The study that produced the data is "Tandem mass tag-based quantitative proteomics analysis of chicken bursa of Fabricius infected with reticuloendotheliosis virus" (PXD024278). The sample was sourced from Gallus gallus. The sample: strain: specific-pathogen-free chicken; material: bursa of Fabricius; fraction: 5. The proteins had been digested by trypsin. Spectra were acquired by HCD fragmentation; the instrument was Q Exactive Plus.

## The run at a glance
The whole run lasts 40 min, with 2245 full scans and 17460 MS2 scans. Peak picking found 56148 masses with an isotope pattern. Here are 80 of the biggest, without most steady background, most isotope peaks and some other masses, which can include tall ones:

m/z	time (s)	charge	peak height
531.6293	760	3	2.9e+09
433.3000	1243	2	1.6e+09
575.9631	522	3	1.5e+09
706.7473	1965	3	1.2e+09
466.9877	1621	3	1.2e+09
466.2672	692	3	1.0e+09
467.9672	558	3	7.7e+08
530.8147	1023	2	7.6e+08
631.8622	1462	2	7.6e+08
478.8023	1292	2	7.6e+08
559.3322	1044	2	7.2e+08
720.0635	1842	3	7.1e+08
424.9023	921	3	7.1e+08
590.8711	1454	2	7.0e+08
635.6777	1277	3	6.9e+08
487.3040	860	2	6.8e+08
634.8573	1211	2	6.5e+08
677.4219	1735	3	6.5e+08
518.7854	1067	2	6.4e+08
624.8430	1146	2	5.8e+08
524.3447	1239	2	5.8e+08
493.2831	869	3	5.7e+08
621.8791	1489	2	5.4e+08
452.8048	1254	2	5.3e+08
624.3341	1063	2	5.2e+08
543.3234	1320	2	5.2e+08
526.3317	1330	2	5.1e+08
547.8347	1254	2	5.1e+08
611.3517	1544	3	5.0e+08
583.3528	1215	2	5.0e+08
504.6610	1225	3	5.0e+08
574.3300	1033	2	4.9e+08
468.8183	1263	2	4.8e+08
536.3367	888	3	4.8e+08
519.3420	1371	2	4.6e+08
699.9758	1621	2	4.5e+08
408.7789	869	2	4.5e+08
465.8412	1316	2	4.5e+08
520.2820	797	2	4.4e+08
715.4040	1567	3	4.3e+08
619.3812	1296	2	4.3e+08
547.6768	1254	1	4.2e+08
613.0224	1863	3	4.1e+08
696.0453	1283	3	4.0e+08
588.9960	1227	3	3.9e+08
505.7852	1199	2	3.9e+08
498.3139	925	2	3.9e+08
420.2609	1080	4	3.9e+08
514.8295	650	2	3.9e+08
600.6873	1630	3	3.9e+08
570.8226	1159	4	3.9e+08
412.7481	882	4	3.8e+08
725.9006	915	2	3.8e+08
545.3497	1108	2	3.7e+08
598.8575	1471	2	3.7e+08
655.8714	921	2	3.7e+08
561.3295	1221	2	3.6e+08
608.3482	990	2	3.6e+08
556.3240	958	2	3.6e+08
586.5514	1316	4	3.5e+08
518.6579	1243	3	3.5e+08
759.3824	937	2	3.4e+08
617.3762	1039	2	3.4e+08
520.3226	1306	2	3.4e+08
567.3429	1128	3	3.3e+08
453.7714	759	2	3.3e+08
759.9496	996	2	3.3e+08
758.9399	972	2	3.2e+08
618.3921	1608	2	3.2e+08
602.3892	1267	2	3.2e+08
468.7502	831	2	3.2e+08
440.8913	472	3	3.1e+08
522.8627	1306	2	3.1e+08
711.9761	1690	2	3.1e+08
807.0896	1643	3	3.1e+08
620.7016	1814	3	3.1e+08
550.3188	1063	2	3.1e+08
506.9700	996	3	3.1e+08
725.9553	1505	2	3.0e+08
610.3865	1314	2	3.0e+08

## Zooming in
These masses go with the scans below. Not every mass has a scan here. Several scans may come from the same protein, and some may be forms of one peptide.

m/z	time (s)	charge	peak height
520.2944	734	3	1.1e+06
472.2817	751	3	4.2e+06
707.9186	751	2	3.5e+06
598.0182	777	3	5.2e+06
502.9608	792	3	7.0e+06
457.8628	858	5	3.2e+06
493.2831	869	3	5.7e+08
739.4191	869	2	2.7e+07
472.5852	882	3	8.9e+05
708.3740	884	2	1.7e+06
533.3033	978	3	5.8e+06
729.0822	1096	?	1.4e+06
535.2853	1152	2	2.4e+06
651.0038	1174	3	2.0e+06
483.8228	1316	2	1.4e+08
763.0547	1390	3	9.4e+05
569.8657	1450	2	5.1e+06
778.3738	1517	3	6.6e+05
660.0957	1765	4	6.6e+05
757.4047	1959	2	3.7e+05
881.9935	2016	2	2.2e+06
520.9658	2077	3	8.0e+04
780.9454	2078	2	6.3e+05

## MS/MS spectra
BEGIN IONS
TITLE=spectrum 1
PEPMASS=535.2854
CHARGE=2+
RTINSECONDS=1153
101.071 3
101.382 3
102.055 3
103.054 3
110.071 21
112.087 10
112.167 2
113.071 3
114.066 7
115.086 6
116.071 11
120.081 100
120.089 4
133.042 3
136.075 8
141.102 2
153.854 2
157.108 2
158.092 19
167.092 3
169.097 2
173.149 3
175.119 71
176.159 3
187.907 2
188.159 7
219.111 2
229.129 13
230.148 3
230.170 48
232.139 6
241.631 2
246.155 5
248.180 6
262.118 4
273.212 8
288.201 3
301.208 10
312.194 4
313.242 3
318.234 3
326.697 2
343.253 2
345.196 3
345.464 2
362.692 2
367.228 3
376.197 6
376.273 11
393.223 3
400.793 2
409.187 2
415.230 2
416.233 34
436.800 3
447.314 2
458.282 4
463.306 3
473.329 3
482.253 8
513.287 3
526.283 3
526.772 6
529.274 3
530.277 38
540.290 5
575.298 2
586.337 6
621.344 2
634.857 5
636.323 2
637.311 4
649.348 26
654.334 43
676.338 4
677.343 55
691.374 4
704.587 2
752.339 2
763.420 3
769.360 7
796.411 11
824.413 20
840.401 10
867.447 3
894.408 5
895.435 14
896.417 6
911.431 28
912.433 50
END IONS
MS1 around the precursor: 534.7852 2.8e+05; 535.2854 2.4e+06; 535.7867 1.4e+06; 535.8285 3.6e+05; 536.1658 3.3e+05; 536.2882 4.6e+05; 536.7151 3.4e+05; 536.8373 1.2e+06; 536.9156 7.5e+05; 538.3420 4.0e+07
Best hit: (+229.16)-AN(+0.98)NFFAR (99%)
Source protein: CDC42 effector protein 1 (CDC42EP1, A0A8V0YPR1)
Peaks accounted for: 120.081 immonium F | 175.119 y1 | 677.343 b4 | 230.170 whole tag | 654.334 y5 | 530.277 b3 | 416.233 b2 | 649.348 a4 | 824.413 b5 | 158.092 y1-NH3 | 229.129 y2-NH3 | 796.411 a5 | 301.208 b1 | 112.087 immonium R-NH3 | 273.212 a1 | 769.360 y6 | 376.197 y3-NH3 | 526.772 parent-NH3++ | 246.155 y2 | 540.290 y4 | 637.311 y5-NH3 | 262.118 int(NF) | 393.223 y3 | 526.283 parent-H2O++ | 157.108 y1-H2O | 752.339 y6-NH3 | 219.111 int(FA) | 409.187 int(NFF)

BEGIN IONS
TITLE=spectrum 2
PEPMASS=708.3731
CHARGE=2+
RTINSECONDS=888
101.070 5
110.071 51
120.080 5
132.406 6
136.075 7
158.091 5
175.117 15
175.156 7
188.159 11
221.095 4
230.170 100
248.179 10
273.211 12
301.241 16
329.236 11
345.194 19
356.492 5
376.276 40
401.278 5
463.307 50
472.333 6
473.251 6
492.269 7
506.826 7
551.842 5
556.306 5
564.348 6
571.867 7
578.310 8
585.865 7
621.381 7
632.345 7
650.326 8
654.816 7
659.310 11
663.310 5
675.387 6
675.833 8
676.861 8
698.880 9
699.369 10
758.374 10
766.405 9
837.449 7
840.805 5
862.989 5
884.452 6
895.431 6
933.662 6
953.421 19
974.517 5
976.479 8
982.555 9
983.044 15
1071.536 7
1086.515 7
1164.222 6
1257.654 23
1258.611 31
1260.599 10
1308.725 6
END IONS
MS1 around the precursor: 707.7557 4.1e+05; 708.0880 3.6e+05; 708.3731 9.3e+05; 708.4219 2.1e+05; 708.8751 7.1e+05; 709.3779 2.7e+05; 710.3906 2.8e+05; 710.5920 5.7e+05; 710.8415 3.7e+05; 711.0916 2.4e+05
Best hit: (+229.16)-DFSASTDSK(+229.16) (99%)
Source protein: Tumor susceptibility 101 (UEVLD, A0A8V1A5C6)
Peaks accounted for: 230.170 whole tag | 463.307 y2 | 376.276 y1 | 345.194 b1 | 953.421 b7 | 699.369 parent-H2O++ | 766.405 y5 | 650.326 b4 | 1071.536 y8 | 492.269 b2 | 837.449 y6 | 120.080 immonium F

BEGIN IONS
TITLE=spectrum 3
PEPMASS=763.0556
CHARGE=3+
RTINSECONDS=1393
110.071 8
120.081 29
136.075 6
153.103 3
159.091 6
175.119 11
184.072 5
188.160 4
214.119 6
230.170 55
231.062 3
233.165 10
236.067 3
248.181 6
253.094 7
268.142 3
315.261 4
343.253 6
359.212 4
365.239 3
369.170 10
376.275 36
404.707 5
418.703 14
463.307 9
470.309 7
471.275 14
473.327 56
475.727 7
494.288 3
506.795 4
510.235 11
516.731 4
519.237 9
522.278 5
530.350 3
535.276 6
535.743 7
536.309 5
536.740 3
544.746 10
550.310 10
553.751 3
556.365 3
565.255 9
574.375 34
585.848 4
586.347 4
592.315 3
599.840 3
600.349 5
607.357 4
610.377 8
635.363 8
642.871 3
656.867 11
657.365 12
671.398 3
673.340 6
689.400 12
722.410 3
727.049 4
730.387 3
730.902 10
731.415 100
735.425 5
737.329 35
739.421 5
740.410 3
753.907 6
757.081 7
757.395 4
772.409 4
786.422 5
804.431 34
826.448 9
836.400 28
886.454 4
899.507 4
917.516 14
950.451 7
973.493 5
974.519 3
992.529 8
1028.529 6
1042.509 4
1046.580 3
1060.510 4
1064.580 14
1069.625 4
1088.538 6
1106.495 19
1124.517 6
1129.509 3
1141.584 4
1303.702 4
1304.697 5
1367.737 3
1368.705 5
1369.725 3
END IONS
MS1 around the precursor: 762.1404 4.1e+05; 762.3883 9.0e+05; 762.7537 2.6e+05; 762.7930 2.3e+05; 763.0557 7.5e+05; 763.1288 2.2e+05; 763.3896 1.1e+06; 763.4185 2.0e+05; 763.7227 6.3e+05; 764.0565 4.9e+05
Best hit: (+229.16)-M(+15.99)SASDVNSSVFLN(+0.98)DTPK(+229.16) (99%)
Source protein: Tryptophan--tRNA ligase, cytoplasmic (WARS, E1C2Z5)
Peaks accounted for: 473.327 y2 | 230.170 whole tag | 376.275 y1 | 737.329 b5 | 804.431 y5 | 574.375 y3 | 120.081 immonium F | 836.400 b6 | 1106.495 b9-H2O | 471.275 b3-CH4SO | 917.516 y6 | 1064.580 y7 | 689.400 y4 | 950.451 b7 | 1124.517 b9 | 535.276 b3 | 786.422 y5-H2O | 1060.510 b9-CH4SO | 899.507 y6-H2O | 757.395 parent-NH3+++ | 671.398 y4-H2O | 556.365 y3-H2O | 1046.580 y7-H2O

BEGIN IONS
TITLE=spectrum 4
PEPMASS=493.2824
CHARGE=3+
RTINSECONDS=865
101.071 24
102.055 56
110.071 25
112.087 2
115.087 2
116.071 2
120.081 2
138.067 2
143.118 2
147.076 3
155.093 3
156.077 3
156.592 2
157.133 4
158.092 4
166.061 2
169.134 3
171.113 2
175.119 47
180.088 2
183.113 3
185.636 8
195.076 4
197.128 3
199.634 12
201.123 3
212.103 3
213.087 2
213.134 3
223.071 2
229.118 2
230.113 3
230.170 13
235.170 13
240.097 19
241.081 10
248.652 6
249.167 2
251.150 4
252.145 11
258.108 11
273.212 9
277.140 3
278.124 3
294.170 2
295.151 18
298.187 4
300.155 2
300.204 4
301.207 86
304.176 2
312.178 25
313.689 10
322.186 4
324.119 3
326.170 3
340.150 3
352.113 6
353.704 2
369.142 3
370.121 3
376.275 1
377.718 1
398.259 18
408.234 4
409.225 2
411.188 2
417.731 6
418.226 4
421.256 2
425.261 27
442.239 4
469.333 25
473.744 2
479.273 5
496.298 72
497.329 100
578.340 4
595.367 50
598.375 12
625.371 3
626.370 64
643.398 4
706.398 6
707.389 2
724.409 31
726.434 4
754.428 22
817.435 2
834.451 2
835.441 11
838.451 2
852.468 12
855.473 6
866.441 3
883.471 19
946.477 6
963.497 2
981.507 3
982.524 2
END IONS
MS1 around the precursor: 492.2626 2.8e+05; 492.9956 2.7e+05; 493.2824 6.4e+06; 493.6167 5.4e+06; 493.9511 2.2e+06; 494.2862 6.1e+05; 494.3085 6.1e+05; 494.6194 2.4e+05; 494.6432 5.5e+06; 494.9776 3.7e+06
Best hit: (+229.16)-APVEQEVAIHR (99%)
Source protein: Small ribosomal subunit protein uS10 (RPS20, F1NH93)
Peaks accounted for: 497.329 b3 | 301.207 b1 | 496.298 y4 | 626.370 b4 | 102.055 immonium E | 595.367 y5 | 175.119 y1 | 724.409 y6 | 425.261 y3 | 312.178 y2 | 469.333 a3 | 110.071 immonium H | 101.071 immonium Q | 754.428 b5 | 883.471 b6 | 240.097 int(EQ-H2O) | 295.151 y2-NH3 | 398.259 b2 | 230.170 whole tag | 598.375 a4 | 852.468 y7 | 835.441 y7-NH3 | 258.108 int(EQ) | 273.212 a1 | 706.398 y6-H2O | 248.652 y4++ | 417.731 y7-H2O++ | 855.473 a6 | 479.273 y4-NH3 | 158.092 y1-NH3 | 726.434 a5 | 418.226 y7-NH3++ | 408.234 y3-NH3 | 298.187 y5++ | 322.186 int(AIH) | 251.150 int(IH) | 578.340 y5-NH3 | 981.507 y8 | 169.134 int(PV-CO) | 866.441 b6-NH3 | 213.134 y3++ | 197.128 int(PV) | 326.170 int(PVE) | 201.123 int(VE-CO) | 230.113 int(EQ-CO) | 707.389 y6-NH3 | 353.704 y6-H2O++ | 156.592 y2++ | 112.087 immonium R-NH3 | 143.118 int(VA-CO) | 229.118 int(VE) | 834.451 y7-H2O | 963.497 y8-H2O | 300.155 int(EVA) | 421.256 int(VAIH) | 171.113 int(VA)

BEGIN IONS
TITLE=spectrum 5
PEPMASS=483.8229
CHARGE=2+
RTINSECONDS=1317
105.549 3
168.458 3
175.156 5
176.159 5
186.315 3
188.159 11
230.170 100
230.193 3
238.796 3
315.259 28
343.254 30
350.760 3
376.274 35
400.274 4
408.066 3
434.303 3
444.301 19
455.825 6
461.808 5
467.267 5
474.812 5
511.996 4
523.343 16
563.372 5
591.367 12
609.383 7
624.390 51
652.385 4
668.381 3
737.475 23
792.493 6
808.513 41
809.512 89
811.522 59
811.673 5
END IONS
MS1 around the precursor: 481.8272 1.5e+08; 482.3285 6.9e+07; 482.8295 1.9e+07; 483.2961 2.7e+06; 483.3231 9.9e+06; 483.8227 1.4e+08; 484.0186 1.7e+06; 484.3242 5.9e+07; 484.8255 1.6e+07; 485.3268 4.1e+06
Best hit: unknown

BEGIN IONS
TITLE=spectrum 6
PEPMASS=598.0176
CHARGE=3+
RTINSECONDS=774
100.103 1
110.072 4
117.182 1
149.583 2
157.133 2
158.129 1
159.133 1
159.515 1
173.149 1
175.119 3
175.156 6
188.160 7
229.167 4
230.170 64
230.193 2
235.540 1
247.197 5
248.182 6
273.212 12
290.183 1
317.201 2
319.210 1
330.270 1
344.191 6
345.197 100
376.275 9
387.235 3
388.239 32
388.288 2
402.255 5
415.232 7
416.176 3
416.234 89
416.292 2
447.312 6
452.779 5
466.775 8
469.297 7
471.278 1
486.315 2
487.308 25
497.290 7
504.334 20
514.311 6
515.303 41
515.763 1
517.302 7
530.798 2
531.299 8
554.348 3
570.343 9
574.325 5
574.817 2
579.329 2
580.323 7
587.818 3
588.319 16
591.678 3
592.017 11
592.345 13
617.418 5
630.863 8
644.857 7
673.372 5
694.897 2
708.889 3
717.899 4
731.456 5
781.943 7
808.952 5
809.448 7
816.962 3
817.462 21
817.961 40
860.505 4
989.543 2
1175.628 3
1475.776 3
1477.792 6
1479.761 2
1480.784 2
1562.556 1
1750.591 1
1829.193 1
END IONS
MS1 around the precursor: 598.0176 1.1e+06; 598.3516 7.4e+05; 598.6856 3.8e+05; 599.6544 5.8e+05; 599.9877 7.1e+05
Best hit: (+229.16)-SK(+229.16)EEENLGAK(+229.16) (99%)
Source protein: Solute carrier family 38 member 10 (SLC38A10, A0A8V1AMI5)
Peaks accounted for: 230.170 whole tag | 487.308 y3-NH3 | 504.334 y3 | 588.319 b6++ | 592.345 parent-NH3+++ | 592.017 parent-H2O+++ | 376.275 y1 | 466.775 b4++ | 531.299 b5++ | 644.857 b7++ | 447.312 y2 | 673.372 b8++ | 402.255 b3++ | 617.418 y4 | 731.456 y5 | 860.505 y6 | 708.889 b9++ | 1175.628 b6 | 989.543 y7 | 317.201 b1

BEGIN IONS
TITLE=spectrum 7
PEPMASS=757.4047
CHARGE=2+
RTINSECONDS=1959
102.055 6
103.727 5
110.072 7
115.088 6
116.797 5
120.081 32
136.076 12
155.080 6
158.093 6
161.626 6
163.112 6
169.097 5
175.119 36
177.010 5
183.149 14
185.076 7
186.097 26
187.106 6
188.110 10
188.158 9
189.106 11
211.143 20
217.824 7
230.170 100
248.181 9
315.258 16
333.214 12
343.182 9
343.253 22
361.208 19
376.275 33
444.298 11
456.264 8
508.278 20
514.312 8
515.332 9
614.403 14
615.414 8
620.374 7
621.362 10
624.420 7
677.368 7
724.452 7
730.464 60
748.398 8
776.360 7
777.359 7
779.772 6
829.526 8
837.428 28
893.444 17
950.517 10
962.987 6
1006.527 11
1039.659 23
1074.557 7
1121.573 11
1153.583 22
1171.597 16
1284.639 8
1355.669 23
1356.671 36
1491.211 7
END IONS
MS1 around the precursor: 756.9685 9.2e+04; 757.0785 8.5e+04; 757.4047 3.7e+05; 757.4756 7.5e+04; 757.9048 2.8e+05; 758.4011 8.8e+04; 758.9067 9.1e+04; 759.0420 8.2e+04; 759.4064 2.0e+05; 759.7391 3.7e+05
Best hit: (+229.16)-MFLSELGNFAR (99%)
Source protein: GON-4-like protein (GON4L, A0A8V1ADR8)
Peaks accounted for: 230.170 whole tag | 175.119 y1 | 120.081 immonium F | 837.428 b5 | 1153.583 y10 | 508.278 b2 | 361.208 b1 | 893.444 y8 | 333.214 a1 | 1121.573 b8 | 1006.527 y9 | 621.362 b3 | 950.517 b6 | 748.398 parent-H2O++ | 677.368 y6 | 158.093 y1-NH3 | 102.055 immonium E

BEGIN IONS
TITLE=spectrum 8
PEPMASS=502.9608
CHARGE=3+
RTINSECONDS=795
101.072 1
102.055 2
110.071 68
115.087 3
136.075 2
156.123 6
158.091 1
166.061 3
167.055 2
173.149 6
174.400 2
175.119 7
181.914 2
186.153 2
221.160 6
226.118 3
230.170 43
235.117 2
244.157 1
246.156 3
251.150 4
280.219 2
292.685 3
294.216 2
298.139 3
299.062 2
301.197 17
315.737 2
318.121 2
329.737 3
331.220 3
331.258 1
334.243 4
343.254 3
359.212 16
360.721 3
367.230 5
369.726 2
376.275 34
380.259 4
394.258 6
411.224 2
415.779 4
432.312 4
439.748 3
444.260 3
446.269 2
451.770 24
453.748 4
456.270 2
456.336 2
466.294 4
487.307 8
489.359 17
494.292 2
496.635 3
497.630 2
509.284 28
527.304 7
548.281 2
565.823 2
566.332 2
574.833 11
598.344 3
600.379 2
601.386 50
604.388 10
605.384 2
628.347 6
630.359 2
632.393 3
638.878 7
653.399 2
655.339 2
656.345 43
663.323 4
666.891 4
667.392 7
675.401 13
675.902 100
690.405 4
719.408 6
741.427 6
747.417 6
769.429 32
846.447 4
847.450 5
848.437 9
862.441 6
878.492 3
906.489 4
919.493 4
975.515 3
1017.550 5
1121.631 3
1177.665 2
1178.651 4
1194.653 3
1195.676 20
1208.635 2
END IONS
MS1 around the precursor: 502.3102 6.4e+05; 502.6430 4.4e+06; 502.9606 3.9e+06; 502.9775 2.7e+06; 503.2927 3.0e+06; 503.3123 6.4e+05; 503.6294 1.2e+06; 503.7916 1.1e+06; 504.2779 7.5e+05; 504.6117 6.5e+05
Best hit: (+229.16)-EPAELHPQK(+229.16) (99%)
Source protein: Solute carrier family 38 member 10 (SLC38A10, A0A8V1AMI5)
Peaks accounted for: 110.071 immonium H | 601.386 y3 | 230.170 whole tag | 656.345 b4 | 376.275 y1 | 769.429 b5 | 301.197 y3++ | 359.212 b1 | 574.833 y8++ | 487.307 y2-NH3 | 527.304 b3 | 628.347 a4 | 906.489 b6 | 251.150 int(LH) | 453.748 b6++ | 298.139 int(PAE) | 878.492 a6 | 226.118 int(PQ) | 292.685 y3-NH3++ | 331.220 a1 | 369.726 y4++ | 565.823 y8-H2O++ | 102.055 immonium E | 411.224 int(PAEL) | 456.270 b2 | 235.117 int(HP) | 548.281 int(PAELH) | 244.157 y2-NH3++ | 101.072 immonium Q

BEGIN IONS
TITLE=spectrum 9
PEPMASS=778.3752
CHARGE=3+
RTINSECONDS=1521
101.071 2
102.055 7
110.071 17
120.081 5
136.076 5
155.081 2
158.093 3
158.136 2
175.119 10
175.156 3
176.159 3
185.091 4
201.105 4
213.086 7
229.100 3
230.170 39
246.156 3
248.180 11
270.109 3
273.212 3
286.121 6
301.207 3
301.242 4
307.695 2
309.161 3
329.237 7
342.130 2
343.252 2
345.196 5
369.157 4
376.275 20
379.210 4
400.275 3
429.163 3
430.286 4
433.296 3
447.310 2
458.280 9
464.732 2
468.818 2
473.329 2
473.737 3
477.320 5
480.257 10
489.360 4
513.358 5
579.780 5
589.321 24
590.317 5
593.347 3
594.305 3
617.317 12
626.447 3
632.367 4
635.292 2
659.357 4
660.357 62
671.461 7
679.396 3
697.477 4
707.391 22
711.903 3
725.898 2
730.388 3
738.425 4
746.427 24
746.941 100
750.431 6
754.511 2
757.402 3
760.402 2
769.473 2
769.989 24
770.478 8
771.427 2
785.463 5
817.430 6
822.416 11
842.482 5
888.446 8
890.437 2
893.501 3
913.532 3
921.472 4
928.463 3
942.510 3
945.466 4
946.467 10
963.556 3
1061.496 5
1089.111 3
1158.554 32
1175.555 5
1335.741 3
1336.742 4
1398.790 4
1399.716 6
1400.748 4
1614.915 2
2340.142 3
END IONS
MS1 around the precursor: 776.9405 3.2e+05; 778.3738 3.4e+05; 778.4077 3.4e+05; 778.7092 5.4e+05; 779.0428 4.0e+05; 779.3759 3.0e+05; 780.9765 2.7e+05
Best hit: (+229.16)-DLMAPMGTEPDESIHSFAR (99%)
Source protein: Protoporphyrinogen oxidase (PPOX, A0A8V1AGW8)
Peaks accounted for: 660.357 b4 | 230.170 whole tag | 1158.554 y10 | 589.321 b3 | 110.071 immonium H | 617.317 y5 | 480.257 y4 | 946.467 y8 | 175.119 y1 | 458.280 b2 | 888.446 b6 | 102.055 immonium E | 817.430 y7 | 286.121 int(PMG) | 579.780 y10++ | 1061.496 y9 | 120.081 immonium F | 345.196 b1 | 1175.555 b9 | 430.286 a2 | 945.466 b7 | 429.163 int(PDES) | 246.156 y2 | 309.161 y5++ | 928.463 y8-H2O | 730.388 y6 | 158.093 y1-NH3 | 757.402 b5 | 473.737 y8++ | 342.130 int(EPD) | 635.292 y11-H2O++ | 464.732 y8-H2O++

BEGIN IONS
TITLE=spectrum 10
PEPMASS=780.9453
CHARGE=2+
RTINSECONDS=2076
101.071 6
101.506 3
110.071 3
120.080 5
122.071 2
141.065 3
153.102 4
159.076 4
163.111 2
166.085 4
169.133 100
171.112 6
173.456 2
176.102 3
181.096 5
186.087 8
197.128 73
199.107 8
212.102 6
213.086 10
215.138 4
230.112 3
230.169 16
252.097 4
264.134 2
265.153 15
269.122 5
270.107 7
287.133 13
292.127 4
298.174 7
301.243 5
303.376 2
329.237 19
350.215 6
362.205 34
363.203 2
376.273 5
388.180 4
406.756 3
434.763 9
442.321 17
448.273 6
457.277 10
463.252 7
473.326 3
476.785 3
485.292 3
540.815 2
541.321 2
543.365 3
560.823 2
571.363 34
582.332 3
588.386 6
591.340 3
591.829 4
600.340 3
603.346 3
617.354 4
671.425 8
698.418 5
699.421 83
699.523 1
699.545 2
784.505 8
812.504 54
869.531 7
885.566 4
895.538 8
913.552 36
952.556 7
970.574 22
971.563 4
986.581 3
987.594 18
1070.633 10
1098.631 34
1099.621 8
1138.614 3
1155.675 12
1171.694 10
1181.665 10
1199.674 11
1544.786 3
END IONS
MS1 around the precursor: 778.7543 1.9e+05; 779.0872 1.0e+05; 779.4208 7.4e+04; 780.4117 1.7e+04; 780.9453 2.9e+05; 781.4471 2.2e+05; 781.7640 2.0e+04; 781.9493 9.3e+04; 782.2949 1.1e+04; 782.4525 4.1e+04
Best hit: (+229.16)-VLEQLTGQTPVF (99%)
Source protein: Large ribosomal subunit protein uL5 (RPL11, A0A1D5P3B1)
Peaks accounted for: 169.133 int(PV-CO) | 699.421 b4 | 197.128 int(PV) | 812.504 b5 | 913.552 b6 | 362.205 y3 | 1098.631 b8 | 571.363 b3 | 970.574 b7 | 329.237 b1 | 442.321 b2 | 230.169 whole tag | 265.153 y2 | 287.133 int(TGQ) | 1199.674 b9 | 1070.633 a8 | 1181.665 b9-H2O | 671.425 a4 | 784.505 a5 | 186.087 int(GQ) | 895.538 b6-H2O | 199.107 int(TP) | 298.174 int(TPV) | 952.556 b7-H2O | 463.252 y4 | 171.112 int(TP-CO) | 212.102 int(QT-H2O) | 101.071 immonium Q | 269.122 int(TGQ-H2O) | 120.080 immonium F | 301.243 a1 | 181.096 int(TP-H2O) | 159.076 int(TG) | 388.180 int(TGQT) | 215.138 int(LT) | 166.085 y1 | 543.365 a3 | 141.065 int(TG-H2O) | 230.112 int(QT)

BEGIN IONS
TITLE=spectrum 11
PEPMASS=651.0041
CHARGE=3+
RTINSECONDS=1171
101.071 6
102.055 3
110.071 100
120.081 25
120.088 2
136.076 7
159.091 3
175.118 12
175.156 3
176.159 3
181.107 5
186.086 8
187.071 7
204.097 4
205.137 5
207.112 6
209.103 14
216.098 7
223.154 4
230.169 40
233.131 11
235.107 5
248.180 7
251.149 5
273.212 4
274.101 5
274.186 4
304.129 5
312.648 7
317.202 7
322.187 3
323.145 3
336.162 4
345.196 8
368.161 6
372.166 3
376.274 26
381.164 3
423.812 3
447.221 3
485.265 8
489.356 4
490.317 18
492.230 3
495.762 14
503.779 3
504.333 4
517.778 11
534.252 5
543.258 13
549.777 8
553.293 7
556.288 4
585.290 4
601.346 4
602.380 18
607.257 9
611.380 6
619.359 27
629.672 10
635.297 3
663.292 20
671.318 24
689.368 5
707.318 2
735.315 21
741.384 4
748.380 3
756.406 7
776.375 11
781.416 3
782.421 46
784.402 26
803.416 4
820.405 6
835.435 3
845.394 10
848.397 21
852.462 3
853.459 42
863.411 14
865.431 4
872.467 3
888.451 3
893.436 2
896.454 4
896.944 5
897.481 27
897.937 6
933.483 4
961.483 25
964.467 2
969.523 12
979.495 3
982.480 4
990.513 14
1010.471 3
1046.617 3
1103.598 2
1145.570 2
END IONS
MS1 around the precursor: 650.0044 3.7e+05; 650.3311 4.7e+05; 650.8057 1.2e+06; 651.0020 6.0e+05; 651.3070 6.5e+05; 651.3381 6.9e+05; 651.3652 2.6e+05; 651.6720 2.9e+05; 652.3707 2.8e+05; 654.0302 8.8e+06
Best hit: (+229.16)-DM(+15.99)DQILHAYENK(+229.16) (99%)
Source protein: Tryptophan--tRNA ligase, cytoplasmic (WARS, E1C2Z5)
Peaks accounted for: 110.071 immonium H | 782.421 y4 | 853.459 y5 | 230.169 whole tag | 619.359 y3 | 897.481 b6-CH4SO | 784.402 b5-CH4SO | 376.274 y1 | 961.483 b6 | 671.318 b4-CH4SO | 735.315 b4 | 848.397 b5 | 490.317 y2 | 495.762 y6++ | 209.103 int(HA) | 990.513 y6 | 543.258 b3-CH4SO | 629.672 parent-CH4SO+++ | 607.257 b3 | 345.196 b1 | 549.777 b7++ | 136.076 immonium Y | 317.202 a1 | 207.112 int(AY-CO) | 820.405 a5 | 101.071 immonium Q | 181.107 int(HA-CO) | 235.107 int(AY) | 251.149 int(LH) | 223.154 int(LH-CO) | 585.290 b8++ | 933.483 a6 | 601.346 y3-H2O | 102.055 immonium E | 492.230 b2 | 322.187 int(LHA) | 372.166 int(HAY) | 1103.598 y7 | 707.318 a4

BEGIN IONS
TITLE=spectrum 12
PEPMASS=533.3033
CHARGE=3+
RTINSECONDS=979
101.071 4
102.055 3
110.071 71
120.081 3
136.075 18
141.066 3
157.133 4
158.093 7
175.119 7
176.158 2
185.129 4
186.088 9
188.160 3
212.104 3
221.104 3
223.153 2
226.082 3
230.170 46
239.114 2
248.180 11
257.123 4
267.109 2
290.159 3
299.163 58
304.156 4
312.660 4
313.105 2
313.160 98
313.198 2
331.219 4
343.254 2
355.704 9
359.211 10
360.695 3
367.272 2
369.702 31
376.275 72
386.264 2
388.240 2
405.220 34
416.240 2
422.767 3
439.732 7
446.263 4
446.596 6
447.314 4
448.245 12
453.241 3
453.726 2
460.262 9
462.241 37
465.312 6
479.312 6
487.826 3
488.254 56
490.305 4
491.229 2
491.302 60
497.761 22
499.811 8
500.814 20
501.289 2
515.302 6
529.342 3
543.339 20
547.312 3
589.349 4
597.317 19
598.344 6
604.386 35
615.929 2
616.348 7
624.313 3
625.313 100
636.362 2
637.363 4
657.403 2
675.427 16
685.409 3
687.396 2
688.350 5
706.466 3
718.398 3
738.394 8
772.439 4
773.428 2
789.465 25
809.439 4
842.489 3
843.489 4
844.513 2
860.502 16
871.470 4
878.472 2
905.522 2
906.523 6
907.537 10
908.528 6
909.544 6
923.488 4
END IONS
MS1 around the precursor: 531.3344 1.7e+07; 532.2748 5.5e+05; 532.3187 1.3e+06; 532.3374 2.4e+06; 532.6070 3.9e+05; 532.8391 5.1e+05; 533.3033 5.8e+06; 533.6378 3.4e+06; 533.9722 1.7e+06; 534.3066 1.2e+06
Best hit: (+229.16)-EEHLANALDK(+229.16) (99%)
Source protein: Glutathione S-transferase (Q08392)
Peaks accounted for: 625.313 b3 | 313.160 b3++ | 376.275 y1 | 110.071 immonium H | 491.302 y2 | 488.254 b2 | 230.170 whole tag | 462.241 b6++ | 604.386 y3 | 405.220 b5++ | 369.702 b4++ | 789.465 y5 | 497.761 b7++ | 597.317 a3 | 675.427 y4 | 860.502 y6 | 359.211 b1 | 186.088 int(AN) | 460.262 a2 | 738.394 b4 | 158.093 int(AN-CO) | 157.133 int(LA-CO) | 257.123 int(ANA) | 772.439 y5-NH3 | 331.219 a1 | 185.129 int(LA) | 304.156 b3-H2O++ | 809.439 b5 | 360.695 b4-H2O++ | 102.055 immonium E | 842.489 y6-H2O | 453.241 b6-H2O++ | 547.312 y8-NH3++ | 267.109 int(EH) | 453.726 b6-NH3++ | 239.114 int(EH-CO)

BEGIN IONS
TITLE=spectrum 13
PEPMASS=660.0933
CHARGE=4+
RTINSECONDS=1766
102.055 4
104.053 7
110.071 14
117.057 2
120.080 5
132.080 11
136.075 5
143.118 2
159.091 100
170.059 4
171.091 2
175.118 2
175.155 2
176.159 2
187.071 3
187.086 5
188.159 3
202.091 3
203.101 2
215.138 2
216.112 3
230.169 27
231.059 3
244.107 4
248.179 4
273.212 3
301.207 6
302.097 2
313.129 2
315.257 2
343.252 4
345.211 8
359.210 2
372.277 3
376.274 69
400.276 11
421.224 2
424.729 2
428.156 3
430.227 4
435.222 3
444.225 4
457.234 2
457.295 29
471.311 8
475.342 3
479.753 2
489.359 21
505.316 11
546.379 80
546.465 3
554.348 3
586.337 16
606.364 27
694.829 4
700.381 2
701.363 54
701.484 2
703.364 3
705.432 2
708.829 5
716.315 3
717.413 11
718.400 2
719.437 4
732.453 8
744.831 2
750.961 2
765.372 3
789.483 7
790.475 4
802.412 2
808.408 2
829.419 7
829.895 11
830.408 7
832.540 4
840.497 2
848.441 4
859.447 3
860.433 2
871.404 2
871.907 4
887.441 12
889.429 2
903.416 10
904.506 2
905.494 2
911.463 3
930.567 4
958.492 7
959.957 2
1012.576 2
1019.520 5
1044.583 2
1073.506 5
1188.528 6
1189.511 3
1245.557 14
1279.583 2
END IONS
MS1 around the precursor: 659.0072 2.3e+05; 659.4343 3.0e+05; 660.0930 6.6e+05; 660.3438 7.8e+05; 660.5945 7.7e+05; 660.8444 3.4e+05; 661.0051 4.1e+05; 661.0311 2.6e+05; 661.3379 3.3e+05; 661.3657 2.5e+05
Best hit: (+229.16)-INPYMSSPC(+57.02)HIEM(+15.99)ILTEK(+229.16) (99%)
Source protein: Large ribosomal subunit protein uL22 (LOC107049046, A0A1D5PR40)
Peaks accounted for: 376.274 y1 | 457.295 b2 | 230.169 whole tag | 606.364 y3 | 110.071 immonium H | 717.413 b4 | 829.895 b12++ | 505.316 y2 | 903.416 b13++ | 104.053 immonium M | 708.829 b10++ | 136.075 immonium Y | 343.252 b1 | 719.437 y4 | 832.540 y5 | 848.441 b5 | 102.055 immonium E | 765.372 b11++ | 554.348 b3 | 1279.583 b9 | 959.957 b14++ | 808.408 y11++ | 700.381 b4-NH3 | 315.257 a1

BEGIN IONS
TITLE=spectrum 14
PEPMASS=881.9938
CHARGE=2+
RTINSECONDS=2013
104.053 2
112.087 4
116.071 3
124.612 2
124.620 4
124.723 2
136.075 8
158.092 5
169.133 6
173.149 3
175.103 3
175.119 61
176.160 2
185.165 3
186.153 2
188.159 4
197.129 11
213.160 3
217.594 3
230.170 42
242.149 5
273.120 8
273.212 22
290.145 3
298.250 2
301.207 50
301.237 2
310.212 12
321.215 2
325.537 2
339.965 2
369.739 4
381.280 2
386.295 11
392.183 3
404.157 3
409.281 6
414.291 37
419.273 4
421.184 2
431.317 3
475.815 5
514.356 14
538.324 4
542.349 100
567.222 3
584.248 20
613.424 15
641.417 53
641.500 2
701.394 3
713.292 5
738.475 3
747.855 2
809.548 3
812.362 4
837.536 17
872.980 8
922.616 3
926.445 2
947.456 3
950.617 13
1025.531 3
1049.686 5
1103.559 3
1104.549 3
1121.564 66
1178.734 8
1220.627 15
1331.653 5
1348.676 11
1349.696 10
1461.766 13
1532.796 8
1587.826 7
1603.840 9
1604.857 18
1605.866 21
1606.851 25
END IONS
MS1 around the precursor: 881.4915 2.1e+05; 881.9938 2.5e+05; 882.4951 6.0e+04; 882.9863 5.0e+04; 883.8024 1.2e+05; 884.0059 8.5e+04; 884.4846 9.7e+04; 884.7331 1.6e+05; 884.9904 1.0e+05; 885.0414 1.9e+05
Best hit: unidentified

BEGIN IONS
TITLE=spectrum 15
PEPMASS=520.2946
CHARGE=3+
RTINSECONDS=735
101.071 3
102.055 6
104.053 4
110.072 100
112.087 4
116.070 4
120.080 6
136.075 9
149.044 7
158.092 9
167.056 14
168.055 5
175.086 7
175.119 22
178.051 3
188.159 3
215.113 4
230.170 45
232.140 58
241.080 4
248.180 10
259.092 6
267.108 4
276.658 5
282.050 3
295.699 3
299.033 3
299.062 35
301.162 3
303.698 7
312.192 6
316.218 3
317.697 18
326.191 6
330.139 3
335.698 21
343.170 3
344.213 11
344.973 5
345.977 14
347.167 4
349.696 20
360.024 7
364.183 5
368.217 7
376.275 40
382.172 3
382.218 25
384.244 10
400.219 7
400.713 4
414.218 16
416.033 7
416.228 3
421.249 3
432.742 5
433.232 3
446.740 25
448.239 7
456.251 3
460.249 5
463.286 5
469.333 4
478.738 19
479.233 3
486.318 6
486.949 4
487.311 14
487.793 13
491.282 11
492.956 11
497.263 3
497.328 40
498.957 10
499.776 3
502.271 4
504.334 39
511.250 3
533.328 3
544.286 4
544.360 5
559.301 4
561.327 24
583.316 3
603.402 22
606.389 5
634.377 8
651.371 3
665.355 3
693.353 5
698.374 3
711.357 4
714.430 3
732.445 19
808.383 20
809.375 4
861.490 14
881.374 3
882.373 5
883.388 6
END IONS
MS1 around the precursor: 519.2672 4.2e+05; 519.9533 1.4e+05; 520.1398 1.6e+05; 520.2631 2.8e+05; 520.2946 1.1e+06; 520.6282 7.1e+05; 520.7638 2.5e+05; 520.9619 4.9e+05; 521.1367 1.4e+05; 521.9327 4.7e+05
Best hit: (+229.16)-M(+15.99)ALHEEVQK(+229.16) (99%)
Source protein: Sorting nexin-14 (SNX14, A0A8V0XLS9)
Peaks accounted for: 110.072 immonium H | 230.170 whole tag | 376.275 y1 | 497.328 b3-CH4SO | 504.334 y2 | 561.327 b3 | 603.402 y3 | 349.696 b4++ | 478.738 b6++ | 732.445 y4 | 414.218 b5++ | 861.490 y5 | 487.311 y2-NH3 | 384.244 b2-CH4SO | 498.957 parent-CH4SO+++ | 448.239 b2 | 102.055 immonium E | 104.053 immonium M | 499.776 y6++ | 101.071 immonium Q | 533.328 a3 | 714.430 y4-H2O

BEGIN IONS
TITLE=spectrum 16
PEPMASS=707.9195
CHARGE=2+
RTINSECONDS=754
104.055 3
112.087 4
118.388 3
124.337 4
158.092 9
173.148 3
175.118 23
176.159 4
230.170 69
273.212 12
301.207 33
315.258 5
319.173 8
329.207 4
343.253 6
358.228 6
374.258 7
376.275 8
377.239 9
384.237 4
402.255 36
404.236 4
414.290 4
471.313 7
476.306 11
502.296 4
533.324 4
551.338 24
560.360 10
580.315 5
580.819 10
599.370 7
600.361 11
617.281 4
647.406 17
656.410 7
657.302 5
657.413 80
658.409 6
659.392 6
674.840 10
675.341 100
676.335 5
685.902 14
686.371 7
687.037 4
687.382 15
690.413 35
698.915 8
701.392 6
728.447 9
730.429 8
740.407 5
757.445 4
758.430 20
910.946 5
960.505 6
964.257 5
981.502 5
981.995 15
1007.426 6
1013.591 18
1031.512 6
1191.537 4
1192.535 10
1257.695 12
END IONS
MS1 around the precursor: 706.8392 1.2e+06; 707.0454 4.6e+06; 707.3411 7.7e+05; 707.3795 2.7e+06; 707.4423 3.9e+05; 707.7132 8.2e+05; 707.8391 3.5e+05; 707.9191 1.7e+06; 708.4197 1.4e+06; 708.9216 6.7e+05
Best hit: (+229.16)-ATPTSAPPSK(+229.16) (99%)
Source protein: IK cytokine (IK, Q5ZHM2)
Peaks accounted for: 657.413 y4 | 230.170 whole tag | 402.255 b2 | 301.207 b1 | 758.430 b6 | 1013.591 y8 | 687.382 b5 | 273.212 a1 | 600.361 b4 | 560.360 y3 | 728.447 y5 | 698.915 parent-H2O++ | 376.275 y1 | 730.429 a6 | 471.313 a3 | 374.258 a2 | 659.392 a5 | 740.407 b6-H2O | 384.237 b2-H2O

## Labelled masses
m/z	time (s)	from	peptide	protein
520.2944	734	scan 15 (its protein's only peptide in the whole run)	(+229.16)-M(+15.99)ALHEEVQK(+229.16)	SNX14 (rests on one peptide)
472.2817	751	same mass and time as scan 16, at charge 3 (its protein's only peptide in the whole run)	(+229.16)-ATPTSAPPSK(+229.16)	IK cytokine (Q5ZHM2) (rests on one peptide)
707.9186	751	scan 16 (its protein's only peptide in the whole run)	(+229.16)-ATPTSAPPSK(+229.16)	IK cytokine (Q5ZHM2) (rests on one peptide)
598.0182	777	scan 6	(+229.16)-SK(+229.16)EEENLGAK(+229.16)	SLC38A10
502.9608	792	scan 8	(+229.16)-EPAELHPQK(+229.16)	SLC38A10
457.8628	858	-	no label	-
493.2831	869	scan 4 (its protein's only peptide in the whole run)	(+229.16)-APVEQEVAIHR	RPS20 (rests on one peptide)
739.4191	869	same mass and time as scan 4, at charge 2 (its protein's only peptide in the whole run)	(+229.16)-APVEQEVAIHR	RPS20 (rests on one peptide)
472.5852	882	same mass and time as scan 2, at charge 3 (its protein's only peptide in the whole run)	(+229.16)-DFSASTDSK(+229.16)	UEVLD (rests on one peptide)
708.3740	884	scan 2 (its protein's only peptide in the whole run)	(+229.16)-DFSASTDSK(+229.16)	UEVLD (rests on one peptide)
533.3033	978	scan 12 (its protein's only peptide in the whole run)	(+229.16)-EEHLANALDK(+229.16)	Glutathione S-transferase (Q08392) (rests on one peptide)
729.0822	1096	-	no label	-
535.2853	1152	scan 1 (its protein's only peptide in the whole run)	(+229.16)-AN(+0.98)NFFAR	CDC42EP1 (rests on one peptide)
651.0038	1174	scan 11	(+229.16)-DM(+15.99)DQILHAYENK(+229.16)	WARS
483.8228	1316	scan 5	no label	-
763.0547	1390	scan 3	(+229.16)-M(+15.99)SASDVNSSVFLN(+0.98)DTPK(+229.16)	WARS
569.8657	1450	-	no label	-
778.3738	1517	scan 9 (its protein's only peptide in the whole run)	(+229.16)-DLMAPMGTEPDESIHSFAR	PPOX (rests on one peptide)
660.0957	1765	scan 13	(+229.16)-INPYMSSPC(+57.02)HIEM(+15.99)ILTEK(+229.16)	Large ribosomal subunit protein uL22 (A0A1D5PR40)
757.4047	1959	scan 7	(+229.16)-MFLSELGNFAR	GON4L
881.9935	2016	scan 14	no label	-
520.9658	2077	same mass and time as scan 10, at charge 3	(+229.16)-VLEQLTGQTPVF	RPL11
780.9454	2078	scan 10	(+229.16)-VLEQLTGQTPVF	RPL11

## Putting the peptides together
- Scans 3 and 11: 2 peptides of Tryptophan--tRNA ligase, cytoplasmic (WARS, E1C2Z5). These scans cover residues 145-156 and 353-369 of its 473 residues.
- Scans 6 and 8: 2 peptides of Solute carrier family 38 member 10 (SLC38A10, A0A8V1AMI5). These scans cover residues 538-546 and 756-765 of its 1129 residues.